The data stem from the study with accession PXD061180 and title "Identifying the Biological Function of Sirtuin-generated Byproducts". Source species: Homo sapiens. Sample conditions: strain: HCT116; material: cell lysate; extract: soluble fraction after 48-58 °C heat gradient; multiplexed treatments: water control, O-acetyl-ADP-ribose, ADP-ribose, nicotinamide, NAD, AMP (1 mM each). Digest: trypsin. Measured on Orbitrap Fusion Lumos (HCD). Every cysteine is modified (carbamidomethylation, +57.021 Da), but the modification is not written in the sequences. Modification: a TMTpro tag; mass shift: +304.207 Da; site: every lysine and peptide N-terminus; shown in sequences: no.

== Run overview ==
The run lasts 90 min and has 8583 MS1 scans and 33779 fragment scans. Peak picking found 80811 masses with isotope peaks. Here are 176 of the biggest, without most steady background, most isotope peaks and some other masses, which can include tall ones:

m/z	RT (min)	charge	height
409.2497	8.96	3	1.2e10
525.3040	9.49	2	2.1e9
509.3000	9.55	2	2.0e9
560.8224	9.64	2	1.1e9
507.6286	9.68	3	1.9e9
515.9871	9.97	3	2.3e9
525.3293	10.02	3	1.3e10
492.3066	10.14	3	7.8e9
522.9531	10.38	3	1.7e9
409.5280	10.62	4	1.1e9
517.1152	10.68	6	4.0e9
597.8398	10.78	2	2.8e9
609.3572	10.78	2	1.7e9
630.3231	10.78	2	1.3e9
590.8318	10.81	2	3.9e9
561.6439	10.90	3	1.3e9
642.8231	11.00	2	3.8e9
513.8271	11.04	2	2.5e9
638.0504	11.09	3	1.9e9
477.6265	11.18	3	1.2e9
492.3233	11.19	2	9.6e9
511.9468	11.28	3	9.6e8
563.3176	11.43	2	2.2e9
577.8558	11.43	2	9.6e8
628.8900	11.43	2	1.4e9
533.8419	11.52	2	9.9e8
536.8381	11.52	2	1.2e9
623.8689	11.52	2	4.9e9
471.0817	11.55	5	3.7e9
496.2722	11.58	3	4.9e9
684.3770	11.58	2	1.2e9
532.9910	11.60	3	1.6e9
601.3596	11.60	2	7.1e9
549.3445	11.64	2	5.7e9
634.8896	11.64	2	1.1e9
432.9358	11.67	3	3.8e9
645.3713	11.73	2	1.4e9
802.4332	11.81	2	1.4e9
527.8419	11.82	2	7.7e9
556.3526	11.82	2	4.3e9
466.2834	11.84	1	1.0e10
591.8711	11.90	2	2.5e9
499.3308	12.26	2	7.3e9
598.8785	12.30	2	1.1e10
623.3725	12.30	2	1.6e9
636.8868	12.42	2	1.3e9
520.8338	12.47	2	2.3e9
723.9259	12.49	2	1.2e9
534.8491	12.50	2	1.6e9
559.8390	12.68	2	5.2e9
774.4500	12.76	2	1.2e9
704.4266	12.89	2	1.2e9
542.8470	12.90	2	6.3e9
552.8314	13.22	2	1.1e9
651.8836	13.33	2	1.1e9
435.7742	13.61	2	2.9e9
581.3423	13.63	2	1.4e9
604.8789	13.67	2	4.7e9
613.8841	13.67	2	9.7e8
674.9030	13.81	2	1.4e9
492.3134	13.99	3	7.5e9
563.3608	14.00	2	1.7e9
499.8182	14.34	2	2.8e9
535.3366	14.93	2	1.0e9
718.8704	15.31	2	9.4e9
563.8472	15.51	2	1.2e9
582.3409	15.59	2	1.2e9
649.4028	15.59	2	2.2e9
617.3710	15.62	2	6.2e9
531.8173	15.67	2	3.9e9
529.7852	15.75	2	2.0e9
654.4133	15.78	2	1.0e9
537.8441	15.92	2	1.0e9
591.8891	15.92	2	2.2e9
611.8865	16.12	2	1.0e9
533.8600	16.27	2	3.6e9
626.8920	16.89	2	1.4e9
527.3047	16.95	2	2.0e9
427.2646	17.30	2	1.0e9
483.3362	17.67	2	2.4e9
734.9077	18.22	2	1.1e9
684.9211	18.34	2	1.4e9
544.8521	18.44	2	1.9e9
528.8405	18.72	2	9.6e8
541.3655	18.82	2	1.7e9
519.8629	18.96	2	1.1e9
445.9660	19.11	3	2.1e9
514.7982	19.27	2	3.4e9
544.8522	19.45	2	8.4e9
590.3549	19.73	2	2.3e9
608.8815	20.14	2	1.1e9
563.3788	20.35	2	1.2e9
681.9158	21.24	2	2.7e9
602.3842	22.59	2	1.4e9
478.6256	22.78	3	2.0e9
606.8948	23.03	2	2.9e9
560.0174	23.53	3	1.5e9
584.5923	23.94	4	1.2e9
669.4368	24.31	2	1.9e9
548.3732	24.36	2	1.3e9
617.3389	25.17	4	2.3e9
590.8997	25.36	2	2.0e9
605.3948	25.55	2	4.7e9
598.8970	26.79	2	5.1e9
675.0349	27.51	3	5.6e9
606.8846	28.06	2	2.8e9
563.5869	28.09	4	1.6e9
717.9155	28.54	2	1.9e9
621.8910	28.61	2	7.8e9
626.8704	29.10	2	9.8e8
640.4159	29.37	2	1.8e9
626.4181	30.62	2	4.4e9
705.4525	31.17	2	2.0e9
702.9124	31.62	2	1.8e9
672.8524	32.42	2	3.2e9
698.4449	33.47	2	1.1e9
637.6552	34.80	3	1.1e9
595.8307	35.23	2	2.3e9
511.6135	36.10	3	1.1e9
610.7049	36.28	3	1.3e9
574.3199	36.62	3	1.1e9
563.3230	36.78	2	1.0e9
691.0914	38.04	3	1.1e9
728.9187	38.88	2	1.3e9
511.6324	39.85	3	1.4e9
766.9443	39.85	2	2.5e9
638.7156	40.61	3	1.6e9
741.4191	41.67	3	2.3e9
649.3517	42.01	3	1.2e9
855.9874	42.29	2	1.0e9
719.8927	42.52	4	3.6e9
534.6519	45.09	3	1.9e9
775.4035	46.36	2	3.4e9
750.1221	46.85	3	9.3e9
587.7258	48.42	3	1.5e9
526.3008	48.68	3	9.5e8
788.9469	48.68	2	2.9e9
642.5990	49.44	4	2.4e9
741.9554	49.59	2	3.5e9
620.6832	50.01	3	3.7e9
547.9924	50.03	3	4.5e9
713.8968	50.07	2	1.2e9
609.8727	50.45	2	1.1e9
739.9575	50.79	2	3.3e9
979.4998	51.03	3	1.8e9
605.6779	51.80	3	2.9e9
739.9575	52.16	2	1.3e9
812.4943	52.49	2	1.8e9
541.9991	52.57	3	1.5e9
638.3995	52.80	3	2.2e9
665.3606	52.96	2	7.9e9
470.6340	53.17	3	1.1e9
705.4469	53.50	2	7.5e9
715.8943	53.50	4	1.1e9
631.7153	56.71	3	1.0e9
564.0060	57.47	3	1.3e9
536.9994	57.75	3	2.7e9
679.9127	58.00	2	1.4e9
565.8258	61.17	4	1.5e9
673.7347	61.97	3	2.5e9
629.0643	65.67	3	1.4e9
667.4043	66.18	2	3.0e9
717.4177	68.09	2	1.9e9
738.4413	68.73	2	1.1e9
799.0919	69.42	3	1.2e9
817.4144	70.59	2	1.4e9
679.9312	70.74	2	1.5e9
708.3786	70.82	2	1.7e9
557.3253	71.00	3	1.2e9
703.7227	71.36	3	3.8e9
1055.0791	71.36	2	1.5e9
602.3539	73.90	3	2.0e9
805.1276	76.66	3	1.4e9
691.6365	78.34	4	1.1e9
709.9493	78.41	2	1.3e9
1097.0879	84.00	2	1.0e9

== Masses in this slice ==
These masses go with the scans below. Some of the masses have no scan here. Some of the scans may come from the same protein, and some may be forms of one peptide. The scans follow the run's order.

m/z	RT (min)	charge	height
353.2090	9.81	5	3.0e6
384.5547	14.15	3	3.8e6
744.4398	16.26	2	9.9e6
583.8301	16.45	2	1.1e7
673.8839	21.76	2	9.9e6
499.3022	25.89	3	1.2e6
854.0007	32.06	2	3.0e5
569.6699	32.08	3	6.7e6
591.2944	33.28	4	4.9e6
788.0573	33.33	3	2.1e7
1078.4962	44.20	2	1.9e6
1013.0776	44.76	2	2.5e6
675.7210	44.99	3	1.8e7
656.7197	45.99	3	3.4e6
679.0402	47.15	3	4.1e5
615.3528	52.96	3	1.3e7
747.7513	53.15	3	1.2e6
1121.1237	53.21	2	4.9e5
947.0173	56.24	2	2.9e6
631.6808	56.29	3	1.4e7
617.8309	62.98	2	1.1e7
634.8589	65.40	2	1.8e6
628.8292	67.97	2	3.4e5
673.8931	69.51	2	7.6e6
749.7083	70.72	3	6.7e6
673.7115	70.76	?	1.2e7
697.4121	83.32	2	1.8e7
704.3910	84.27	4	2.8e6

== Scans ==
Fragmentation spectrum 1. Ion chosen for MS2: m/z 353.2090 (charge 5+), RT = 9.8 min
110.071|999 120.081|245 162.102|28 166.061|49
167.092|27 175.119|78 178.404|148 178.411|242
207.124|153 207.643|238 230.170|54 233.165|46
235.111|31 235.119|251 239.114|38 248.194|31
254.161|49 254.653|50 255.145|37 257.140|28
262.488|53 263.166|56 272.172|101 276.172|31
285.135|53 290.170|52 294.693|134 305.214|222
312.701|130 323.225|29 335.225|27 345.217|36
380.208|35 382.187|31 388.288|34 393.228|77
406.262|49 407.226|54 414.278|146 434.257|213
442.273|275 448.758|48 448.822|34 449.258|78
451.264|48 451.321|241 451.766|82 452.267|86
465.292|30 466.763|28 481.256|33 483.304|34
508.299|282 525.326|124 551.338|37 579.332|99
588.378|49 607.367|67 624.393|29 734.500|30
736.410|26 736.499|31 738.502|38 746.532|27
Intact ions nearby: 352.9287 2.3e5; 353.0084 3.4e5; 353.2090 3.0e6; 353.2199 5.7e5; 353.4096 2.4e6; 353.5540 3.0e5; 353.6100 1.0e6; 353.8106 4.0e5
Candidates, best first:
  HHPHFLTHK (confident)
Protein: Unconventional myosin-Ic (MYO1C, O00159)
Ions assigned: 451.321 is y1 +K, 588.378 is y2 +H, 294.693 is y2²⁺, 345.217 is y3²⁺ +T, 442.273 is b1 +H, 579.332 is b2 +H, 290.170 is b2²⁺, 407.226 is b4²⁺ +PH, 414.278 is a1, 551.338 is a2, 382.187 is int(PHF), 110.071 is imm. H, 120.081 is imm. F, 305.214 is tag ion

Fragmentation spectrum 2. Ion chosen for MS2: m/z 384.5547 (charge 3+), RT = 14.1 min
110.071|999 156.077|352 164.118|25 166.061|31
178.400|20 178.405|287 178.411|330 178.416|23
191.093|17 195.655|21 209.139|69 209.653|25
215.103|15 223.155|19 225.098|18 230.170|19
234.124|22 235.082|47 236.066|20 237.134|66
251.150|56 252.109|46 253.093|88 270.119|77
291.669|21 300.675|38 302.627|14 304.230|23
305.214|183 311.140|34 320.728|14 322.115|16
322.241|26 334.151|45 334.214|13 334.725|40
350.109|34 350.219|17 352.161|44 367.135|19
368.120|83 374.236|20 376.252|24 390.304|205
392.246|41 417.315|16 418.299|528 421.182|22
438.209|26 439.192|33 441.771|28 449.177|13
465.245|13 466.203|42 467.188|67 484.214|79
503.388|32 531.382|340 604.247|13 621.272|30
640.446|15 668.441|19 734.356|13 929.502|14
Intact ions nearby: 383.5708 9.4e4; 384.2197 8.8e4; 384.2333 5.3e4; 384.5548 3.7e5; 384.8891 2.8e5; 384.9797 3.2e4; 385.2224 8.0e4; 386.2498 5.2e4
Candidates, best first:
  ILHVDNH (fairly confident)
Protein: Proteasome subunit alpha type-1 (PSMA1, P25786)
Ions assigned: 156.077 is y1 +H, 270.119 is y2 +N, 484.214 is y4 +VD, 621.272 is y5 +H, 311.140 is y5²⁺, 734.356 is y6 +L, 418.299 is b1 +I, 531.382 is b2 +L, 668.441 is b3 +H, 334.725 is b3²⁺, 441.771 is b5²⁺ +VD, 252.109 is y2-H2O, 253.093 is y2-NH3, 367.135 is y3-H2O, 368.120 is y3-NH3, 466.203 is y4-H2O, 467.188 is y4-NH3, 604.247 is y5-NH3, 302.627 is y5-NH3²⁺, 390.304 is a1, 503.388 is a2, 640.446 is a3, 209.139 is int(HV-CO), 215.103 is int(VD), 223.155 is int(LH-CO), 237.134 is int(HV), 251.150 is int(LH), 350.219 is int(LHV), 352.161 is int(HVD), 465.245 is int(LHVD), 110.071 is imm. H, 305.214 is tag ion

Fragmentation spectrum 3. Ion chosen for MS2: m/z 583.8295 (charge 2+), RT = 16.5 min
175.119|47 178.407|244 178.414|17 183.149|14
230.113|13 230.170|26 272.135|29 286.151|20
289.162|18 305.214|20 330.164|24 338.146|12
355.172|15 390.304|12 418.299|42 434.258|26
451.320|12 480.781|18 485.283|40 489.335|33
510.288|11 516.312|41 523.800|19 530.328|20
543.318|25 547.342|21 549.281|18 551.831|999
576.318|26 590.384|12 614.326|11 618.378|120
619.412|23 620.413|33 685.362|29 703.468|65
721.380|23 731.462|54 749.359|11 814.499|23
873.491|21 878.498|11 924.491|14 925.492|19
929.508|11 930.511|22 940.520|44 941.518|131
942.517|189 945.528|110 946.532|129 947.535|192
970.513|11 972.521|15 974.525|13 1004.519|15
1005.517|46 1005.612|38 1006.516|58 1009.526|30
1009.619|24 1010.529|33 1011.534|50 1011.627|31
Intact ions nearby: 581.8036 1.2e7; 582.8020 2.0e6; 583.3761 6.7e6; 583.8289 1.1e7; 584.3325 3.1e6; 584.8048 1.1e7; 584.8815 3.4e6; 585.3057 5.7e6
Candidates, best first:
  LAEIM[Oxidation]NR (fairly confident)
Protein: Rho-associated protein kinase 1 (ROCK1, Q13464) (or a close relative)
Ions assigned: 175.119 is y1 +R, 289.162 is y2 +N, 549.281 is y4 +IM[Oxidation], 749.359 is y6 +AE, 418.299 is b1 +L, 489.335 is b2 +A, 618.378 is b3 +E, 731.462 is b4 +I, 878.498 is b5 +M[Oxidation], 272.135 is y2-NH3, 485.283 is y4-CH4SO, 614.326 is y5-CH4SO, 685.362 is y6-CH4SO, 814.499 is b5-CH4SO, 974.525 is b6-H2O, 390.304 is a1, 590.384 is a3, 703.468 is a4, 551.831 is precursor-CH4SO²⁺, 305.214 is tag ion

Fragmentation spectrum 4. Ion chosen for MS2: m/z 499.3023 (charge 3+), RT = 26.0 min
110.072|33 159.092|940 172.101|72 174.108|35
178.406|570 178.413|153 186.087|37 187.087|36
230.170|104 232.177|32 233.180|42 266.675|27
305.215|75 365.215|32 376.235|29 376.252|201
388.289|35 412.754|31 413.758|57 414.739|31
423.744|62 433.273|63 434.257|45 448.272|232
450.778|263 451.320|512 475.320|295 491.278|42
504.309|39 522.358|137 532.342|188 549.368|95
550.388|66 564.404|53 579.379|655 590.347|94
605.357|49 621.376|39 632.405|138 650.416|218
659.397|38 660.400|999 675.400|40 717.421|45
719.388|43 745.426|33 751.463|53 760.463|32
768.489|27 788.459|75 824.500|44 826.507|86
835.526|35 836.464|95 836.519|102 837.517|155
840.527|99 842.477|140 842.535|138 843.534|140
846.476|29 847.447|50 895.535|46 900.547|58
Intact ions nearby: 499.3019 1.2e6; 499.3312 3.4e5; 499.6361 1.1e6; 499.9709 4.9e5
Candidates, best first:
  AVGQWAGAK (confident)
Protein: GH3 domain-containing protein (GHDC, Q8N2G8)
Ions assigned: 451.320 is y1 +K, 522.358 is y2 +A, 579.379 is y3 +G, 650.416 is y4 +A, 376.252 is b1 +A, 475.320 is b2 +V, 532.342 is b3 +G, 660.400 is b4 +Q, 846.476 is b5 +W, 632.405 is y4-H2O, 186.087 is int(GQ), 159.092 is imm. W, 305.215 is tag ion

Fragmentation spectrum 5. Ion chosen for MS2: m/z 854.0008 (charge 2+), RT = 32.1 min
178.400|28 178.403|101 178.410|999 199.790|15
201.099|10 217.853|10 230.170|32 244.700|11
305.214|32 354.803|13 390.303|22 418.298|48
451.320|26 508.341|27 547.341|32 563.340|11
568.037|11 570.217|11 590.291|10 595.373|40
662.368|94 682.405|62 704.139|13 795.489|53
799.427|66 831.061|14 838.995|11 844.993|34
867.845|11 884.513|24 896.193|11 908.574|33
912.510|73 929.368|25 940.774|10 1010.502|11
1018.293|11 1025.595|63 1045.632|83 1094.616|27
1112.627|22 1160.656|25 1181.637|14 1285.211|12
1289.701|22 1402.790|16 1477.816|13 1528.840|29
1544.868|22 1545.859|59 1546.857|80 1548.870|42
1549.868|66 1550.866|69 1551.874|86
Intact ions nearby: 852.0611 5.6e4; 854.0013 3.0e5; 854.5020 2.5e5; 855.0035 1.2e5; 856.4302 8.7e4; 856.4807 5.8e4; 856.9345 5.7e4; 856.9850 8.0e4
Candidates, best first:
  IEDHLLSSGK (confident)
Protein: Tumor necrosis factor receptor superfamily member 10B (TNFRSF10B, O14763)
Ions assigned: 451.320 is y1 +K, 508.341 is y2 +G, 595.373 is y3 +S, 682.405 is y4 +S, 795.489 is y5 +L, 908.574 is y6 +L, 1045.632 is y7 +H, 1160.656 is y8 +D, 1289.701 is y9 +E, 418.298 is b1 +I, 547.341 is b2 +E, 662.368 is b3 +D, 799.427 is b4 +H, 912.510 is b5 +L, 1025.595 is b6 +L, 1112.627 is b7 +S, 1094.616 is b7-H2O, 390.303 is a1, 884.513 is a5, 844.993 is precursor-H2O²⁺, 305.214 is tag ion

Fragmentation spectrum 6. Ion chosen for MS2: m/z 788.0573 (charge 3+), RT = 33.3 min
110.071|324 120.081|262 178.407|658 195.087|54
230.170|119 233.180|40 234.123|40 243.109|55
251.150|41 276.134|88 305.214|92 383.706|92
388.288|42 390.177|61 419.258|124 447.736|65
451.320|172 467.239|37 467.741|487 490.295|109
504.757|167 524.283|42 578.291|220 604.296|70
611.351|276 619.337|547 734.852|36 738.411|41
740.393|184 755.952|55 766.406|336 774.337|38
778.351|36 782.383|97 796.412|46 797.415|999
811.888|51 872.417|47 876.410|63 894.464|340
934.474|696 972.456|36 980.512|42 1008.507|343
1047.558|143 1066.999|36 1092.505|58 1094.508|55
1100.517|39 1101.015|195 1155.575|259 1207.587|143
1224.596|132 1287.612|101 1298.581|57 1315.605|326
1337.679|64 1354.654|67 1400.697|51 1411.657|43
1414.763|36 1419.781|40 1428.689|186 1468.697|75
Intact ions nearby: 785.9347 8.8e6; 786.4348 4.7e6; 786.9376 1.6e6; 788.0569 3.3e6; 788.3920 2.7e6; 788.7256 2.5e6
Candidates, best first:
  NAEFQNFCIHGECK (confident)
Protein: Amphiregulin (AREG, P15514)
Ions assigned: 451.320 is y1 +K, 611.351 is y2 +C, 740.393 is y3 +E, 797.415 is y4 +G, 934.474 is y5 +H, 467.741 is y5²⁺, 1047.558 is y6 +I, 524.283 is y6²⁺, 1207.587 is y7 +C, 604.296 is y7²⁺, 1354.654 is y8 +F, 1468.697 is y9 +N, 734.852 is y9²⁺, 872.417 is y11²⁺ +FQ, 972.456 is y13²⁺ +AE, 419.258 is b1 +N, 490.295 is b2 +A, 619.337 is b3 +E, 766.406 is b4 +F, 894.464 is b5 +Q, 1008.507 is b6 +N, 1155.575 is b7 +F, 1315.605 is b8 +C, 1428.689 is b9 +I, 811.888 is b11²⁺ +HG, 876.410 is b12²⁺ +E, 1298.581 is b8-NH3, 1411.657 is b9-NH3, 738.411 is a4, 980.512 is a6, 1287.612 is a8, 1400.697 is a9, 782.383 is precursor-NH3³⁺, 195.087 is int(HG), 243.109 is int(QN), 251.150 is int(IH), 276.134 is int(FQ), 390.177 is int(FQN), 110.071 is imm. H, 120.081 is imm. F, 305.214 is tag ion

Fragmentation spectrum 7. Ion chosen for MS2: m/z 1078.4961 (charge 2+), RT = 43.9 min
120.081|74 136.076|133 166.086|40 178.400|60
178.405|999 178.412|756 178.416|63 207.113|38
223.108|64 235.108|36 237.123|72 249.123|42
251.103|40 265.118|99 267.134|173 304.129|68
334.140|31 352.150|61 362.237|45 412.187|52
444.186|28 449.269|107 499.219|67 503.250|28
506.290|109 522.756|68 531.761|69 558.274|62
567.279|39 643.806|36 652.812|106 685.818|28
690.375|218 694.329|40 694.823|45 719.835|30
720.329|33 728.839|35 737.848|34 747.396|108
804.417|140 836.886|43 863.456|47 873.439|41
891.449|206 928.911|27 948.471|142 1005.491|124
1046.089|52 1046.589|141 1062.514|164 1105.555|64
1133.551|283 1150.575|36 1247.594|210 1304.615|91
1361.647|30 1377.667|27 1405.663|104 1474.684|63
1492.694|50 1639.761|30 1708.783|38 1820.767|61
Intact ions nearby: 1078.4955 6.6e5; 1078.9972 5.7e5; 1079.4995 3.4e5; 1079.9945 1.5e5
Candidates, best first:
  GSGPSGGSGGGANGTSFSYTF (confident)
Protein: DnaJ homolog subfamily B member 1 (DNAJB1, P25685)
Ions assigned: 166.086 is y1 +F, 267.134 is y2 +T, 362.237 is b1 +G, 449.269 is b2 +S, 506.290 is b3 +G, 690.375 is b5 +PS, 747.396 is b6 +G, 804.417 is b7 +G, 891.449 is b8 +S, 948.471 is b9 +G, 1005.491 is b10 +G, 1062.514 is b11 +G, 1133.551 is b12 +A, 1247.594 is b13 +N, 1304.615 is b14 +G, 1405.663 is b15 +T, 1492.694 is b16 +S, 1639.761 is b17 +F, 249.123 is y2-H2O, 412.187 is y3-H2O, 499.219 is y4-H2O, 873.439 is b8-H2O, 1474.684 is b16-H2O, 1708.783 is b18-H2O, 863.456 is a8, 1105.555 is a12, 1377.667 is a15, 207.113 is int(SF-CO), 223.108 is int(SY-CO), 235.108 is int(SF), 237.123 is int(YT-CO), 251.103 is int(SY), 265.118 is int(YT), 334.140 is int(SYT-H2O), 352.150 is int(SYT), 120.081 is imm. F, 136.076 is imm. Y

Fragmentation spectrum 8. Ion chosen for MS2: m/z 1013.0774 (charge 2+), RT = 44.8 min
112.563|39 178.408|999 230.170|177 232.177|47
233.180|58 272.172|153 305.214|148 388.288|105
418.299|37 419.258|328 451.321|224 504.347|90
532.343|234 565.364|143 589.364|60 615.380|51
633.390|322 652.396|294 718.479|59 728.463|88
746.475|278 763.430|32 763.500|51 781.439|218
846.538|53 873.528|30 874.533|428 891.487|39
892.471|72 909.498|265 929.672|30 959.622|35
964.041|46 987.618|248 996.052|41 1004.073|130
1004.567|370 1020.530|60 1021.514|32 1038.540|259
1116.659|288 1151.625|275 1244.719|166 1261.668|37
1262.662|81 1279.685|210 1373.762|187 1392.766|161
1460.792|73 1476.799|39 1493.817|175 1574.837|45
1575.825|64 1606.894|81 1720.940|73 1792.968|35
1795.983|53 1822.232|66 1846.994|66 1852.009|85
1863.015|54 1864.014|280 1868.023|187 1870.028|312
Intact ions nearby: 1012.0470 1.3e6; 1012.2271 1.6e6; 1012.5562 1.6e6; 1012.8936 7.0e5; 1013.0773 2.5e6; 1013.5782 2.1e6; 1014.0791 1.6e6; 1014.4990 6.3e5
Candidates, best first:
  NLTLQLEQESNK (confident)
Protein: Rho-associated protein kinase 1 (ROCK1, Q13464)
Ions assigned: 451.321 is y1 +K, 565.364 is y2 +N, 652.396 is y3 +S, 781.439 is y4 +E, 909.498 is y5 +Q, 1038.540 is y6 +E, 1151.625 is y7 +L, 1279.685 is y8 +Q, 1392.766 is y9 +L, 1493.817 is y10 +T, 1606.894 is y11 +L, 419.258 is b1 +N, 532.343 is b2 +L, 633.390 is b3 +T, 746.475 is b4 +L, 874.533 is b5 +Q, 987.618 is b6 +L, 1116.659 is b7 +E, 1244.719 is b8 +Q, 1373.762 is b9 +E, 1460.792 is b10 +S, 1574.837 is b11 +N, 763.430 is y4-H2O, 891.487 is y5-H2O, 892.471 is y5-NH3, 1020.530 is y6-H2O, 1021.514 is y6-NH3, 1261.668 is y8-H2O, 1262.662 is y8-NH3, 1476.799 is y10-NH3, 615.380 is b3-H2O, 728.463 is b4-H2O, 504.347 is a2, 718.479 is a4, 846.538 is a5, 959.622 is a6, 1004.073 is precursor-H2O²⁺, 1004.567 is precursor-NH3²⁺, 305.214 is tag ion

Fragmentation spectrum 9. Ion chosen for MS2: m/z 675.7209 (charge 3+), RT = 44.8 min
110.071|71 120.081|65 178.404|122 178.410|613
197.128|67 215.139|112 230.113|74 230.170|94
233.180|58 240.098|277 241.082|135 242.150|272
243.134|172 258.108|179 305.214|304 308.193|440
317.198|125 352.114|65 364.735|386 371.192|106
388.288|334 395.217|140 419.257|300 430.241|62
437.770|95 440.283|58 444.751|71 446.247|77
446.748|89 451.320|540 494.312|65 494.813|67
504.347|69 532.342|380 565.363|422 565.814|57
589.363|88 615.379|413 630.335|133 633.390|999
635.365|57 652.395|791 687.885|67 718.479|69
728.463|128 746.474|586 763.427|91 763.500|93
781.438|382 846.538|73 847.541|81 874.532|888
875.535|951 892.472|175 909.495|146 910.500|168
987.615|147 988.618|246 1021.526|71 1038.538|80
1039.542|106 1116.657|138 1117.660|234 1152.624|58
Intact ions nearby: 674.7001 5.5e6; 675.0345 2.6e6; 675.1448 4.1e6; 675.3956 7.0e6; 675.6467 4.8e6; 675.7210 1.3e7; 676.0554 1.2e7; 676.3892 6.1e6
Same neutral mass as scan 8, at another charge and at about the same time. Recurring here: scan 8's b6, b7, y1, y2, y3, y4, y5 and y6.
Candidates, best first:
  NLTLQLEQESNK (confident)
Protein: Rho-associated protein kinase 1 (ROCK1, Q13464)
Ions assigned: 451.320 is y1 +K, 565.363 is y2 +N, 652.395 is y3 +S, 781.438 is y4 +E, 909.495 is y5 +Q, 1038.538 is y6 +E, 419.257 is b1 +N, 532.342 is b2 +L, 633.390 is b3 +T, 746.474 is b4 +L, 874.532 is b5 +Q, 987.615 is b6 +L, 1116.657 is b7 +E, 635.365 is y3-NH3, 763.427 is y4-H2O, 892.472 is y5-NH3, 446.247 is y5-H2O²⁺, 687.885 is y9-H2O²⁺, 615.379 is b3-H2O, 728.463 is b4-H2O, 504.347 is a2, 718.479 is a4, 846.538 is a5, 197.128 is int(LT-H2O), 215.139 is int(LT), 230.113 is int(EQ-CO), 240.098 is int(EQ-H2O), 242.150 is int(LQ), 243.134 is int(LE), 258.108 is int(EQ), 371.192 is int(QLE), 305.214 is tag ion, 875.535 is b5+i, 910.500 is y5+i

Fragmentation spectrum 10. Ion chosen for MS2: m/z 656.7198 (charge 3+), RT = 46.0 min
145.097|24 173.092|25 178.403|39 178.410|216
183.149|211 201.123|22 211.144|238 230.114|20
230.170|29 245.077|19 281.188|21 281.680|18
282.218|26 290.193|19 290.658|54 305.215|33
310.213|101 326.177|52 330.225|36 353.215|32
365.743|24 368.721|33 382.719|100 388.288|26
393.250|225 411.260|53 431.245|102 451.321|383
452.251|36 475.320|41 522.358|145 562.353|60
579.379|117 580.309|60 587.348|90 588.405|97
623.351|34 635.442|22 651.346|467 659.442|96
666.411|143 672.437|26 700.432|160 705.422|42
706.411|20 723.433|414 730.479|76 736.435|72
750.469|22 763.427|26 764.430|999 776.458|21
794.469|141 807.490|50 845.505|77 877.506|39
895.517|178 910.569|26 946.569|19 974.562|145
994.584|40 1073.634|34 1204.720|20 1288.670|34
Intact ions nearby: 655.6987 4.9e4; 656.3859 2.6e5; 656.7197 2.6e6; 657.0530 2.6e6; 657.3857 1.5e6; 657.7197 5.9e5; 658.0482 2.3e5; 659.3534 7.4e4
Candidates, best first:
  M[Oxidation]AGAIPLVTAGSQK (confident)
Protein: Quinone oxidoreductase PIG3 (TP53I3, Q53FA7)
Ions assigned: 451.321 is y1 +K, 579.379 is y2 +Q, 290.193 is y2²⁺, 666.411 is y3 +S, 723.433 is y4 +G, 794.469 is y5 +A, 895.517 is y6 +T, 994.584 is y7 +V, 1204.720 is y9 +PL, 452.251 is b1 +M[Oxidation], 580.309 is b3 +AG, 651.346 is b4 +A, 764.430 is b5 +I, 974.562 is b7 +PL, 1073.634 is b8 +V, 562.353 is y2-NH3, 281.680 is y2-NH3²⁺, 705.422 is y4-H2O, 706.411 is y4-NH3, 353.215 is y4-H2O²⁺, 776.458 is y5-H2O, 877.506 is y6-H2O, 587.348 is b4-CH4SO, 700.432 is b5-CH4SO, 910.569 is b7-CH4SO, 623.351 is a4, 736.435 is a5, 946.569 is a7, 145.097 is int(TA-CO), 173.092 is int(TA), 183.149 is int(IP-CO), 201.123 is int(VT), 211.144 is int(IP), 230.114 is int(TAG), 310.213 is int(PLV), 411.260 is int(PLVT), 305.215 is tag ion

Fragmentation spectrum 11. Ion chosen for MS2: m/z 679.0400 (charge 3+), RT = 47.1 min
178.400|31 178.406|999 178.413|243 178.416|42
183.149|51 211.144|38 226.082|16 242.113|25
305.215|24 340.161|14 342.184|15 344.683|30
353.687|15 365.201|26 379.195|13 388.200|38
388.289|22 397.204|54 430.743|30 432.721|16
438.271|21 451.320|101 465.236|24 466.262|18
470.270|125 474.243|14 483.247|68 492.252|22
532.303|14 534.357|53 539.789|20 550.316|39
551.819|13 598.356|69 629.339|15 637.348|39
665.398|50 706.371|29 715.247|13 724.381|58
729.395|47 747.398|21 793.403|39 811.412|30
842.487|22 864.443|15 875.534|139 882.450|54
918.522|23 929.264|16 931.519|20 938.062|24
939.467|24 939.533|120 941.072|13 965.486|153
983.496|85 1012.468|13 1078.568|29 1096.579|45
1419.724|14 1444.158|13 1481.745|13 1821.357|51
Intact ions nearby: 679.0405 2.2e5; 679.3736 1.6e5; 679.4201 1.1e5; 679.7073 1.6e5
Candidates, best first:
  GTSSSSATLPLMM[Oxidation]K (confident)
Protein: Neutral amino acid transporter B(0) (SLC1A5, Q15758)
Ions assigned: 451.320 is y1 +K, 598.356 is y2 +M[Oxidation], 729.395 is y3 +M, 365.201 is y3²⁺, 842.487 is y4 +L, 939.533 is y5 +P, 470.270 is y5²⁺, 550.316 is b3 +GTS, 637.348 is b4 +S, 724.381 is b5 +S, 811.412 is b6 +S, 882.450 is b7 +A, 983.496 is b8 +T, 1096.579 is b9 +L, 534.357 is y2-CH4SO, 665.398 is y3-CH4SO, 875.534 is y5-CH4SO, 438.271 is y5-CH4SO²⁺, 532.303 is b3-H2O, 706.371 is b5-H2O, 793.403 is b6-H2O, 864.443 is b7-H2O, 965.486 is b8-H2O, 1078.568 is b9-H2O, 342.184 is int(PLM), 305.215 is tag ion

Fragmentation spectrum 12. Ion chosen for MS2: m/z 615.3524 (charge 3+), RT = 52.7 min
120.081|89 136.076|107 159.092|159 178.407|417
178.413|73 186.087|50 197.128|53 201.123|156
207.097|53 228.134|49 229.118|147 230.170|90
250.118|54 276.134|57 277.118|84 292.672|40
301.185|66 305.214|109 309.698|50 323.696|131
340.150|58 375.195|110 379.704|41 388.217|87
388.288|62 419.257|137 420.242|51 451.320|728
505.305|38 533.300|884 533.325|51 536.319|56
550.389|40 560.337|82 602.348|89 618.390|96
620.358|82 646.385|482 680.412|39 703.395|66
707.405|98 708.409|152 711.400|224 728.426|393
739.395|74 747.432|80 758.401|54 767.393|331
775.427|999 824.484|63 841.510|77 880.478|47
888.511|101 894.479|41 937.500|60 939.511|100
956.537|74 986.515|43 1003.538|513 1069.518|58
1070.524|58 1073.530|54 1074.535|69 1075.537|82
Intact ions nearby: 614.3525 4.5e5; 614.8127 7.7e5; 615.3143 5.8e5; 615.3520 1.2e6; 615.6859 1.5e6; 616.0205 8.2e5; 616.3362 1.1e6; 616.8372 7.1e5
Candidates, best first:
  NNLEIDLNYK (confident)
Protein: Rho-associated protein kinase 1 (ROCK1, Q13464)
Ions assigned: 451.320 is y1 +K, 728.426 is y3 +NY, 841.510 is y4 +L, 956.537 is y5 +D, 419.257 is b1 +N, 533.300 is b2 +N, 646.385 is b3 +L, 775.427 is b4 +E, 888.511 is b5 +I, 1003.538 is b6 +D, 711.400 is y3-NH3, 824.484 is y4-NH3, 939.511 is y5-NH3, 758.401 is b4-NH3, 986.515 is b6-NH3, 505.305 is a2, 618.390 is a3, 747.432 is a4, 201.123 is int(ID-CO), 228.134 is int(NL), 229.118 is int(ID), 136.076 is imm. Y, 305.214 is tag ion

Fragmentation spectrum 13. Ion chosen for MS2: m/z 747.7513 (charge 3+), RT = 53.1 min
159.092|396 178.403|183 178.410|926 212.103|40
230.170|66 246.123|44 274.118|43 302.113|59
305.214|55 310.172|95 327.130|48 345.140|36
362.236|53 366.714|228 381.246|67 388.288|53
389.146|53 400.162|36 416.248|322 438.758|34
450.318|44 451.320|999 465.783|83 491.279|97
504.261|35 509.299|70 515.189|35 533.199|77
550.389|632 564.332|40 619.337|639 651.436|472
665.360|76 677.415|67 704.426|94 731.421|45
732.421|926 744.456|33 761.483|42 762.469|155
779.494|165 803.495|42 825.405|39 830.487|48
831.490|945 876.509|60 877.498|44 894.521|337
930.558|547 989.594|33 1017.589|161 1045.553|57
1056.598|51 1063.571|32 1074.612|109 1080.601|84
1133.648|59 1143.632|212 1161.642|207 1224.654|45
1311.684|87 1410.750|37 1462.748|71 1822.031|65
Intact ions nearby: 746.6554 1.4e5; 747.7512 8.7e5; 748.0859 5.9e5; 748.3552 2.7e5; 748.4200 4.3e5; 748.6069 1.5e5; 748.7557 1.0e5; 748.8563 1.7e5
Candidates, best first:
  GEQLVVSGSWDQTVK (confident)
Protein: Peroxisomal targeting signal 2 receptor (PEX7, O00628)
Ions assigned: 451.320 is y1 +K, 550.389 is y2 +V, 651.436 is y3 +T, 779.494 is y4 +Q, 894.521 is y5 +D, 1080.601 is y6 +W, 1224.654 is y8 +GS, 1311.684 is y9 +S, 1410.750 is y10 +V, 362.236 is b1 +G, 491.279 is b2 +E, 619.337 is b3 +Q, 732.421 is b4 +L, 831.490 is b5 +V, 930.558 is b6 +V, 1017.589 is b7 +S, 1074.612 is b8 +G, 1161.642 is b9 +S, 1462.748 is b11 +WD, 761.483 is y4-H2O, 762.469 is y4-NH3, 381.246 is y4-H2O²⁺, 876.509 is y5-H2O, 877.498 is y5-NH3, 438.758 is y5-H2O²⁺, 1063.571 is y6-NH3, 1056.598 is b8-H2O, 1143.632 is b9-H2O, 704.426 is a4, 803.495 is a5, 989.594 is a7, 1133.648 is a9, 246.123 is int(SW-CO), 274.118 is int(SW), 302.113 is int(WD), 327.130 is int(DQT-H2O), 345.140 is int(DQT), 389.146 is int(SWD), 159.092 is imm. W, 305.214 is tag ion

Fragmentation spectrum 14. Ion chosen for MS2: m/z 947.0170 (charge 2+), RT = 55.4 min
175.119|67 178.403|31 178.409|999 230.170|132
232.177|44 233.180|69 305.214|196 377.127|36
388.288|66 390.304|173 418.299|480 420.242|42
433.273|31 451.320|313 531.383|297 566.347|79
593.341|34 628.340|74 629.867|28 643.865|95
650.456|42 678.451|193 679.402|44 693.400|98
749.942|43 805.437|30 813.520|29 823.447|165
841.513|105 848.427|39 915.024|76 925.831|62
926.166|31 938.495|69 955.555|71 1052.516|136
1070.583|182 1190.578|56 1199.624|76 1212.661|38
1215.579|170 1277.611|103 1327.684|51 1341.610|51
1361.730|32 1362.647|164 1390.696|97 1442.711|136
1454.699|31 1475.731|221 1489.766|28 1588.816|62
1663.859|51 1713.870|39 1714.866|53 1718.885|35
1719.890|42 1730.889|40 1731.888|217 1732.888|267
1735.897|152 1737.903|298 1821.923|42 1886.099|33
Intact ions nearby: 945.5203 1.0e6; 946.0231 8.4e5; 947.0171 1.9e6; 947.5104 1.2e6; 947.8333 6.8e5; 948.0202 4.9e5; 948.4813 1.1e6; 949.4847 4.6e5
Candidates, best first:
  ILFYNDEQDK (confident)
Protein: Rho-associated protein kinase 1 (ROCK1, Q13464)
Ions assigned: 451.320 is y1 +K, 566.347 is y2 +D, 823.447 is y4 +EQ, 1052.516 is y6 +ND, 1215.579 is y7 +Y, 1362.647 is y8 +F, 1475.731 is y9 +L, 418.299 is b1 +I, 531.383 is b2 +L, 678.451 is b3 +F, 841.513 is b4 +Y, 955.555 is b5 +N, 1070.583 is b6 +D, 1199.624 is b7 +E, 1327.684 is b8 +Q, 1442.711 is b9 +D, 805.437 is y4-H2O, 390.304 is a1, 650.456 is a3, 813.520 is a4, 938.495 is precursor-NH3²⁺, 305.214 is tag ion

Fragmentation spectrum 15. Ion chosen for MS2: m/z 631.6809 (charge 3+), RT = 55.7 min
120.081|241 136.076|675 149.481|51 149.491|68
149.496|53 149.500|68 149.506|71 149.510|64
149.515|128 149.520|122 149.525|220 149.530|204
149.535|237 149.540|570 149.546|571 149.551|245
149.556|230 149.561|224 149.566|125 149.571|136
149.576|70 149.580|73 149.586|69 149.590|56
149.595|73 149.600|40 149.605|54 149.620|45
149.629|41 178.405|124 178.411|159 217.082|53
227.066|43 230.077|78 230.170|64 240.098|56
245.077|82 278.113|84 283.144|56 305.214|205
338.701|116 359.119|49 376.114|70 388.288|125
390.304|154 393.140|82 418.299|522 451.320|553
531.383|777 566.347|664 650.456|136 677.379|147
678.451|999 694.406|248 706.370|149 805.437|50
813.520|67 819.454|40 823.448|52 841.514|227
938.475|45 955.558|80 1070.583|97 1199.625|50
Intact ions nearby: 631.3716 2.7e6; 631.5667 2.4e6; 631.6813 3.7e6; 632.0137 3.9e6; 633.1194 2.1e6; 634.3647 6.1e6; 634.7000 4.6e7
Same neutral mass as scan 14, at another charge and at about the same time. Shared peaks include scan 14's b3, b4, b5, b6, b7, y1, y2 and y4.
Candidates, best first:
  ILFYNDEQDK (confident)
Protein: Rho-associated protein kinase 1 (ROCK1, Q13464)
Ions assigned: 451.320 is y1 +K, 566.347 is y2 +D, 694.406 is y3 +Q, 823.448 is y4 +E, 938.475 is y5 +D, 418.299 is b1 +I, 531.383 is b2 +L, 678.451 is b3 +F, 841.514 is b4 +Y, 955.558 is b5 +N, 1070.583 is b6 +D, 1199.625 is b7 +E, 677.379 is y3-NH3, 338.701 is y3-H2O²⁺, 805.437 is y4-H2O, 390.304 is a1, 650.456 is a3, 813.520 is a4, 217.082 is int(DE-CO), 227.066 is int(DE-H2O), 230.077 is int(ND), 245.077 is int(DE), 278.113 is int(YN), 359.119 is int(NDE), 393.140 is int(YND), 120.081 is imm. F, 136.076 is imm. Y, 305.214 is tag ion

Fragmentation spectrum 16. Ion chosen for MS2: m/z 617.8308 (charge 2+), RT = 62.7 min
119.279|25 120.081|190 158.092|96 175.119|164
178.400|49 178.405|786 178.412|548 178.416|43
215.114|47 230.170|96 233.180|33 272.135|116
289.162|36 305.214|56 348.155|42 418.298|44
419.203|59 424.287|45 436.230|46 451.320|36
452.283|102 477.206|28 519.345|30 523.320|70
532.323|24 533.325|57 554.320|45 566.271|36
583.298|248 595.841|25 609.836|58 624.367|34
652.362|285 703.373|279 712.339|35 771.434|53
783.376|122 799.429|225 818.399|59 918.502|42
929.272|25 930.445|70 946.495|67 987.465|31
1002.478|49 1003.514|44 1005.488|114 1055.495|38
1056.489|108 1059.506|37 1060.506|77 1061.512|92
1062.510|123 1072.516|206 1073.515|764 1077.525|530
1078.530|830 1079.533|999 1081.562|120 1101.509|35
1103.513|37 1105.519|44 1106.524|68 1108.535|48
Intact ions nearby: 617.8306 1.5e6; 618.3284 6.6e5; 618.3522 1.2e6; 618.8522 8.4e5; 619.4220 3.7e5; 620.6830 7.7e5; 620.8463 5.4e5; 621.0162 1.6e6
Candidates, best first:
  FAEFFGGR (confident)
Protein: DnaJ homolog subfamily B member 1 (DNAJB1, P25685)
Ions assigned: 175.119 is y1 +R, 289.162 is y3 +GG, 436.230 is y4 +F, 583.298 is y5 +F, 712.339 is y6 +E, 783.376 is y7 +A, 452.283 is b1 +F, 523.320 is b2 +A, 652.362 is b3 +E, 799.429 is b4 +F, 946.495 is b5 +F, 1003.514 is b6 +G, 158.092 is y1-NH3, 215.114 is y2-NH3, 272.135 is y3-NH3, 419.203 is y4-NH3, 566.271 is y5-NH3, 424.287 is a1, 624.367 is a3, 771.434 is a4, 918.502 is a5, 348.155 is int(AEF), 120.081 is imm. F, 305.214 is tag ion

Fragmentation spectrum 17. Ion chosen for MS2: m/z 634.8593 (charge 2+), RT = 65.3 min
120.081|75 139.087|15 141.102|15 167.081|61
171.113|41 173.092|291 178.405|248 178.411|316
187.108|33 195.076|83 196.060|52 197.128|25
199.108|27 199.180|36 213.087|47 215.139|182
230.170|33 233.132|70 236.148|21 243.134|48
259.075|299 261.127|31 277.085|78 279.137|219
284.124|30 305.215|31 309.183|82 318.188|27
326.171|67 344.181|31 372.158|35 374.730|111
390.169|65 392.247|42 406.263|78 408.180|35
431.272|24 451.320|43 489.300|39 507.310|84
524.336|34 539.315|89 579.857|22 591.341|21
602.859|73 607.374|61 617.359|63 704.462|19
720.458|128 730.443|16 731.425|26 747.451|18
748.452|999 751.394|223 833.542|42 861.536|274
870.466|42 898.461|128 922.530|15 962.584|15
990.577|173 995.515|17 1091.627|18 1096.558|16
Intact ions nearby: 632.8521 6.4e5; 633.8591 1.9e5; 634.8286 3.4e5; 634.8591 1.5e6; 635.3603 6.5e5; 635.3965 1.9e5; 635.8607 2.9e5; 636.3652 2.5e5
Candidates, best first:
  TTQLIEM[Oxidation]L (confident)
Protein: RNA cytosine C(5)-methyltransferase NSUN2 (NSUN2, Q08J23)
Ions assigned: 279.137 is y2 +M[Oxidation]L, 408.180 is y3 +E, 406.263 is b1 +T, 507.310 is b2 +T, 748.452 is b4 +QL, 861.536 is b5 +I, 990.577 is b6 +E, 215.139 is y2-CH4SO, 261.127 is y2-H2O, 344.181 is y3-CH4SO, 390.169 is y3-H2O, 489.300 is b2-H2O, 617.359 is b3-H2O, 730.443 is b4-H2O, 731.425 is b4-NH3, 607.374 is a3, 720.458 is a4, 833.542 is a5, 962.584 is a6, 602.859 is precursor-CH4SO²⁺, 305.215 is tag ion

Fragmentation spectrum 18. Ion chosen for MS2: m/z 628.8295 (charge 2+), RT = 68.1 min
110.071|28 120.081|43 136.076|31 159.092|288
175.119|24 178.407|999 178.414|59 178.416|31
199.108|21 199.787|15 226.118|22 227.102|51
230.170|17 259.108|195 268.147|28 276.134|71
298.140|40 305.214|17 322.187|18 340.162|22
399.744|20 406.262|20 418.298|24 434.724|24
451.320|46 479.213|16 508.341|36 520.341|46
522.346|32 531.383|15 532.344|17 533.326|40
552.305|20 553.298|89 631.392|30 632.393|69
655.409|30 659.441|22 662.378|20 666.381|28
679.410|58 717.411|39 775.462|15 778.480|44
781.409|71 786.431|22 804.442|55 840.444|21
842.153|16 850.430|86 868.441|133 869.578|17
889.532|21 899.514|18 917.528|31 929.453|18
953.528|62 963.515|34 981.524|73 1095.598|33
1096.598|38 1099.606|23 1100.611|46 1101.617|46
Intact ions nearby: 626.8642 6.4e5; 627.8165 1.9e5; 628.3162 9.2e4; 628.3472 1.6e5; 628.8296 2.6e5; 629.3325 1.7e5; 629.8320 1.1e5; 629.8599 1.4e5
Candidates, best first:
  TM[Oxidation]LDSLWA (confident)
Protein: Triokinase/FMN cyclase (TKFC, Q3LXA3)
Ions assigned: 276.134 is y2 +WA, 406.262 is b1 +T, 553.298 is b2 +M[Oxidation], 666.381 is b3 +L, 781.409 is b4 +D, 868.441 is b5 +S, 981.524 is b6 +L, 717.411 is b4-CH4SO, 804.442 is b5-CH4SO, 850.430 is b5-H2O, 917.528 is b6-CH4SO, 963.515 is b6-H2O, 840.444 is a5, 953.528 is a6, 159.092 is imm. W, 305.214 is tag ion

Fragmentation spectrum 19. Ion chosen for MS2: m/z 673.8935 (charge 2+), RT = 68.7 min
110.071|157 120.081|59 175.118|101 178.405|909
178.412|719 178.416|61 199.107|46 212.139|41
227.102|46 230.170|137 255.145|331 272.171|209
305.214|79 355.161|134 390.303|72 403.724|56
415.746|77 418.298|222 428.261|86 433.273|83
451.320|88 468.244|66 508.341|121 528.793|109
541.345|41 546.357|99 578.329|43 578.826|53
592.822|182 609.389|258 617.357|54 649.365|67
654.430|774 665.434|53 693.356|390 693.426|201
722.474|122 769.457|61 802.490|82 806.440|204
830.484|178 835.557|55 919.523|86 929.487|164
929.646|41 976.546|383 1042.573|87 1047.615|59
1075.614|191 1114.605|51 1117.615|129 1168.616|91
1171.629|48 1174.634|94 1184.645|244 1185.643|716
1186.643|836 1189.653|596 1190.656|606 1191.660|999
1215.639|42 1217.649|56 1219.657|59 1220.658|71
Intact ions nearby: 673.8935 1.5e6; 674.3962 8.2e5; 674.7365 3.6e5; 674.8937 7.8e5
Candidates, best first:
  LCDLLGVPR (confident)
Protein: Tubulin-specific chaperone D (TBCD, Q9BTW9)
Ions assigned: 175.118 is y1 +R, 272.171 is y2 +P, 428.261 is y4 +GV, 541.345 is y5 +L, 654.430 is y6 +L, 769.457 is y7 +D, 929.487 is y8 +C, 418.298 is b1 +L, 578.329 is b2 +C, 693.356 is b3 +D, 806.440 is b4 +L, 919.523 is b5 +L, 976.546 is b6 +G, 1075.614 is b7 +V, 255.145 is y2-NH3, 390.303 is a1, 1047.615 is a7, 305.214 is tag ion

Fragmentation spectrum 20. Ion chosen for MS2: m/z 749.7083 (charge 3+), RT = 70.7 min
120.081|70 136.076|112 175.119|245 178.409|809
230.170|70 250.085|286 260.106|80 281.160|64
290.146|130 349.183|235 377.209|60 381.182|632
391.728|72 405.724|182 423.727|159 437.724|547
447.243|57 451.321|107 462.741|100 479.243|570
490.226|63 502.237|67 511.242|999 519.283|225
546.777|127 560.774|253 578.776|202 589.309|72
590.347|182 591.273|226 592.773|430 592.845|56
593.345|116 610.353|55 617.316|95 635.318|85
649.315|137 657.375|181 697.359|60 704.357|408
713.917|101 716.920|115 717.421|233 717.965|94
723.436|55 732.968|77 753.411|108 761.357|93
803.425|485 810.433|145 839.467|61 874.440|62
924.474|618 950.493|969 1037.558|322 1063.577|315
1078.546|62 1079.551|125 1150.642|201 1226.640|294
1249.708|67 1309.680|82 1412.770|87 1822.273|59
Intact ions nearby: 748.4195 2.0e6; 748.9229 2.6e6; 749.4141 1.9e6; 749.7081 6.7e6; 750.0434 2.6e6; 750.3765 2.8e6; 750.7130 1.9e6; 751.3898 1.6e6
Candidates, best first:
  M[Oxidation]HGDLM[Oxidation]YLFVITAEDR (confident)
Protein: Clustered mitochondria protein homolog (CLUH, O75153)
Ions assigned: 175.119 is y1 +R, 290.146 is y2 +D, 490.226 is y4 +AE, 591.273 is y5 +T, 704.357 is y6 +I, 803.425 is y7 +V, 950.493 is y8 +F, 1063.577 is y9 +L, 1226.640 is y10 +Y, 589.309 is b2 +M[Oxidation]H, 761.357 is b4 +GD, 381.182 is b4²⁺, 874.440 is b5 +L, 437.724 is b5²⁺, 511.242 is b6²⁺ +M[Oxidation], 592.773 is b7²⁺ +Y, 649.315 is b8²⁺ +L, 1309.680 is y11-CH4SO, 697.359 is b4-CH4SO, 502.237 is b6-H2O²⁺, 120.081 is imm. F, 136.076 is imm. Y

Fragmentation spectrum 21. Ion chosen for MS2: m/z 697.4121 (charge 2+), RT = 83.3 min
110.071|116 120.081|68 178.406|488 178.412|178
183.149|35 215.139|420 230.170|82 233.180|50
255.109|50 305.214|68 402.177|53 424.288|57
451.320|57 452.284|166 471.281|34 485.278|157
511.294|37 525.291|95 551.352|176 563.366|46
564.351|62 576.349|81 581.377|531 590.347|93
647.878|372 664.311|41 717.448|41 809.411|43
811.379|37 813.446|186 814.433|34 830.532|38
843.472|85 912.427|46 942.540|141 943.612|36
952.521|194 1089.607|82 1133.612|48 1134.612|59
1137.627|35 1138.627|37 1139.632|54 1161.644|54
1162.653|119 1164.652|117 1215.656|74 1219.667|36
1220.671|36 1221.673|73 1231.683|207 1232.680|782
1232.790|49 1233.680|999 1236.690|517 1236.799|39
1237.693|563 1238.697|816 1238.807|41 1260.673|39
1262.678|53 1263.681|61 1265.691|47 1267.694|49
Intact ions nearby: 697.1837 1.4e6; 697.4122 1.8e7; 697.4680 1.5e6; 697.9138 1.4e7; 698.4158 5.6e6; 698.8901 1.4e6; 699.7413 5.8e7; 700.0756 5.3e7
Candidates, best first:
  FVFDRPLPV (confident)
Protein: Proteasome subunit alpha type-1 (PSMA1, P25786)
Ions assigned: 215.139 is y2 +PV, 581.377 is y5 +RPL, 843.472 is y7 +FD, 942.540 is y8 +V, 452.284 is b1 +F, 551.352 is b2 +V, 813.446 is b4 +FD, 485.278 is b5²⁺ +R, 590.347 is b7²⁺ +PL, 564.351 is y5-NH3, 952.521 is b5-NH3, 525.291 is b6-NH3²⁺, 1162.653 is b7-NH3, 424.288 is a1, 120.081 is imm. F, 305.214 is tag ion

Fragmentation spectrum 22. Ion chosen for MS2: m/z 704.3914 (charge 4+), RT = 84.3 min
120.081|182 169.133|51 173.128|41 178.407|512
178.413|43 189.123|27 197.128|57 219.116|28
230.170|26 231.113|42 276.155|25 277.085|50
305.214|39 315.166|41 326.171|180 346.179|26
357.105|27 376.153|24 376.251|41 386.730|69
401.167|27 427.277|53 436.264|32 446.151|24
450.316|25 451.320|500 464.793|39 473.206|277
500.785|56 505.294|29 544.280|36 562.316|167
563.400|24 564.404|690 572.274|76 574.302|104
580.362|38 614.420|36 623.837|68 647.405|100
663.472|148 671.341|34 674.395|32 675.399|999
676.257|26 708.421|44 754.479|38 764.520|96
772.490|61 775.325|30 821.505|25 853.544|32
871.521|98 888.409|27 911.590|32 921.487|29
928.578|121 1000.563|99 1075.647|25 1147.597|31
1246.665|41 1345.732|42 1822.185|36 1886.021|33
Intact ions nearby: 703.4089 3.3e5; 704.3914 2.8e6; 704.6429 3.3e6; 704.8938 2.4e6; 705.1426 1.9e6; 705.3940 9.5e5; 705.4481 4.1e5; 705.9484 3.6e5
Candidates, best first:
  AEGIPVEM[Oxidation]VVIGDDSAFTVLK (confident)
Protein: Triokinase/FMN cyclase (TKFC, Q3LXA3)
Ions assigned: 451.320 is y1 +K, 564.404 is y2 +L, 663.472 is y3 +V, 764.520 is y4 +T, 911.590 is y5 +F, 376.251 is b1 +A, 505.294 is b2 +E, 562.316 is b3 +G, 675.399 is b4 +I, 871.521 is b6 +PV, 1000.563 is b7 +E, 1147.597 is b8 +M[Oxidation], 1246.665 is b9 +V, 1345.732 is b10 +V, 647.405 is a4, 169.133 is int(PV-CO), 197.128 is int(PV), 277.085 is int(EM[Oxidation]), 326.171 is int(PVE), 346.179 is int(M[Oxidation]VV), 376.153 is int(VEM[Oxidation]), 401.167 is int(IGDD), 473.206 is int(PVEM[Oxidation]), 572.274 is int(PVEM[Oxidation]V), 671.341 is int(PVEM[Oxidation]VV), 120.081 is imm. F, 305.214 is tag ion

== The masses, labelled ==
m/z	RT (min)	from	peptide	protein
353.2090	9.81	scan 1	HHPHFLTHK	MYO1C
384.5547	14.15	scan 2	ILHVDNH	PSMA1
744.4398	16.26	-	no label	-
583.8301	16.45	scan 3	LAEIM[Oxidation]NR	ROCK1 (or a close relative)
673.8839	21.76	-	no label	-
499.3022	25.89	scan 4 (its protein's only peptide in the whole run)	AVGQWAGAK	GHDC (rests on one peptide)
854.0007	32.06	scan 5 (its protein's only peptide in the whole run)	IEDHLLSSGK	TNFRSF10B (rests on one peptide)
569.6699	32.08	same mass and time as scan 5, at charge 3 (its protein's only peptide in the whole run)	IEDHLLSSGK	TNFRSF10B (rests on one peptide)
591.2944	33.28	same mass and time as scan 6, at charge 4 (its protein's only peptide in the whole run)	NAEFQNFCIHGECK	AREG (rests on one peptide)
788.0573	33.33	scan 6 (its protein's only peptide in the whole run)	NAEFQNFCIHGECK	AREG (rests on one peptide)
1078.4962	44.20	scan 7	GSGPSGGSGGGANGTSFSYTF	DNAJB1
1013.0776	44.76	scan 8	NLTLQLEQESNK	ROCK1
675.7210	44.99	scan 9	NLTLQLEQESNK	ROCK1
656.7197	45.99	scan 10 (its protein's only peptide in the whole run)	M[Oxidation]AGAIPLVTAGSQK	TP53I3 (rests on one peptide)
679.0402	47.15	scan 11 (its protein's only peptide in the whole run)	GTSSSSATLPLMM[Oxidation]K	SLC1A5 (rests on one peptide)
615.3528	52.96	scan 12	NNLEIDLNYK	ROCK1
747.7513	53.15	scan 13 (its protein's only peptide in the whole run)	GEQLVVSGSWDQTVK	PEX7 (rests on one peptide)
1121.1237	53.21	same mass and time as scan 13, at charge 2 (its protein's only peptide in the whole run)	GEQLVVSGSWDQTVK	PEX7 (rests on one peptide)
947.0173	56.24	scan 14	ILFYNDEQDK	ROCK1
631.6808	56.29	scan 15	ILFYNDEQDK	ROCK1
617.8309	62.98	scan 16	FAEFFGGR	DNAJB1
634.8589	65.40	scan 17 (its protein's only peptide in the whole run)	TTQLIEM[Oxidation]L	NSUN2 (rests on one peptide)
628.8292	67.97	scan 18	TM[Oxidation]LDSLWA	TKFC
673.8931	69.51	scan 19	LCDLLGVPR	TBCD
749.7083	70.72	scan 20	M[Oxidation]HGDLM[Oxidation]YLFVITAEDR	CLUH
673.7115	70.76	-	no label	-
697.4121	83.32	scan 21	FVFDRPLPV	PSMA1
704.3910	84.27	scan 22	AEGIPVEM[Oxidation]VVIGDDSAFTVLK	TKFC

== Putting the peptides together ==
- Scans 2 and 21: 2 peptides of Proteasome subunit alpha type-1 (PSMA1, P25786). These scans cover residues 63-69 and 97-105 of its 263 residues.
- Scans 3, 8, 9, 12, 14 and 15: 4 peptides of Rho-associated protein kinase 1 (ROCK1, Q13464). These scans cover residues 667-676, 771-782, 1006-1012 and 1150-1159 of its 1354 residues. 1 of the peptides could also come from a close relative.
- Scans 7 and 16: 2 peptides of DnaJ homolog subfamily B member 1 (DNAJB1, P25685). These scans cover residues 74-94 and 102-109 of its 340 residues.
- Scans 18 and 22: 2 peptides of Triokinase/FMN cyclase (TKFC, Q3LXA3). These scans cover residues 127-147 and 494-501 of its 575 residues.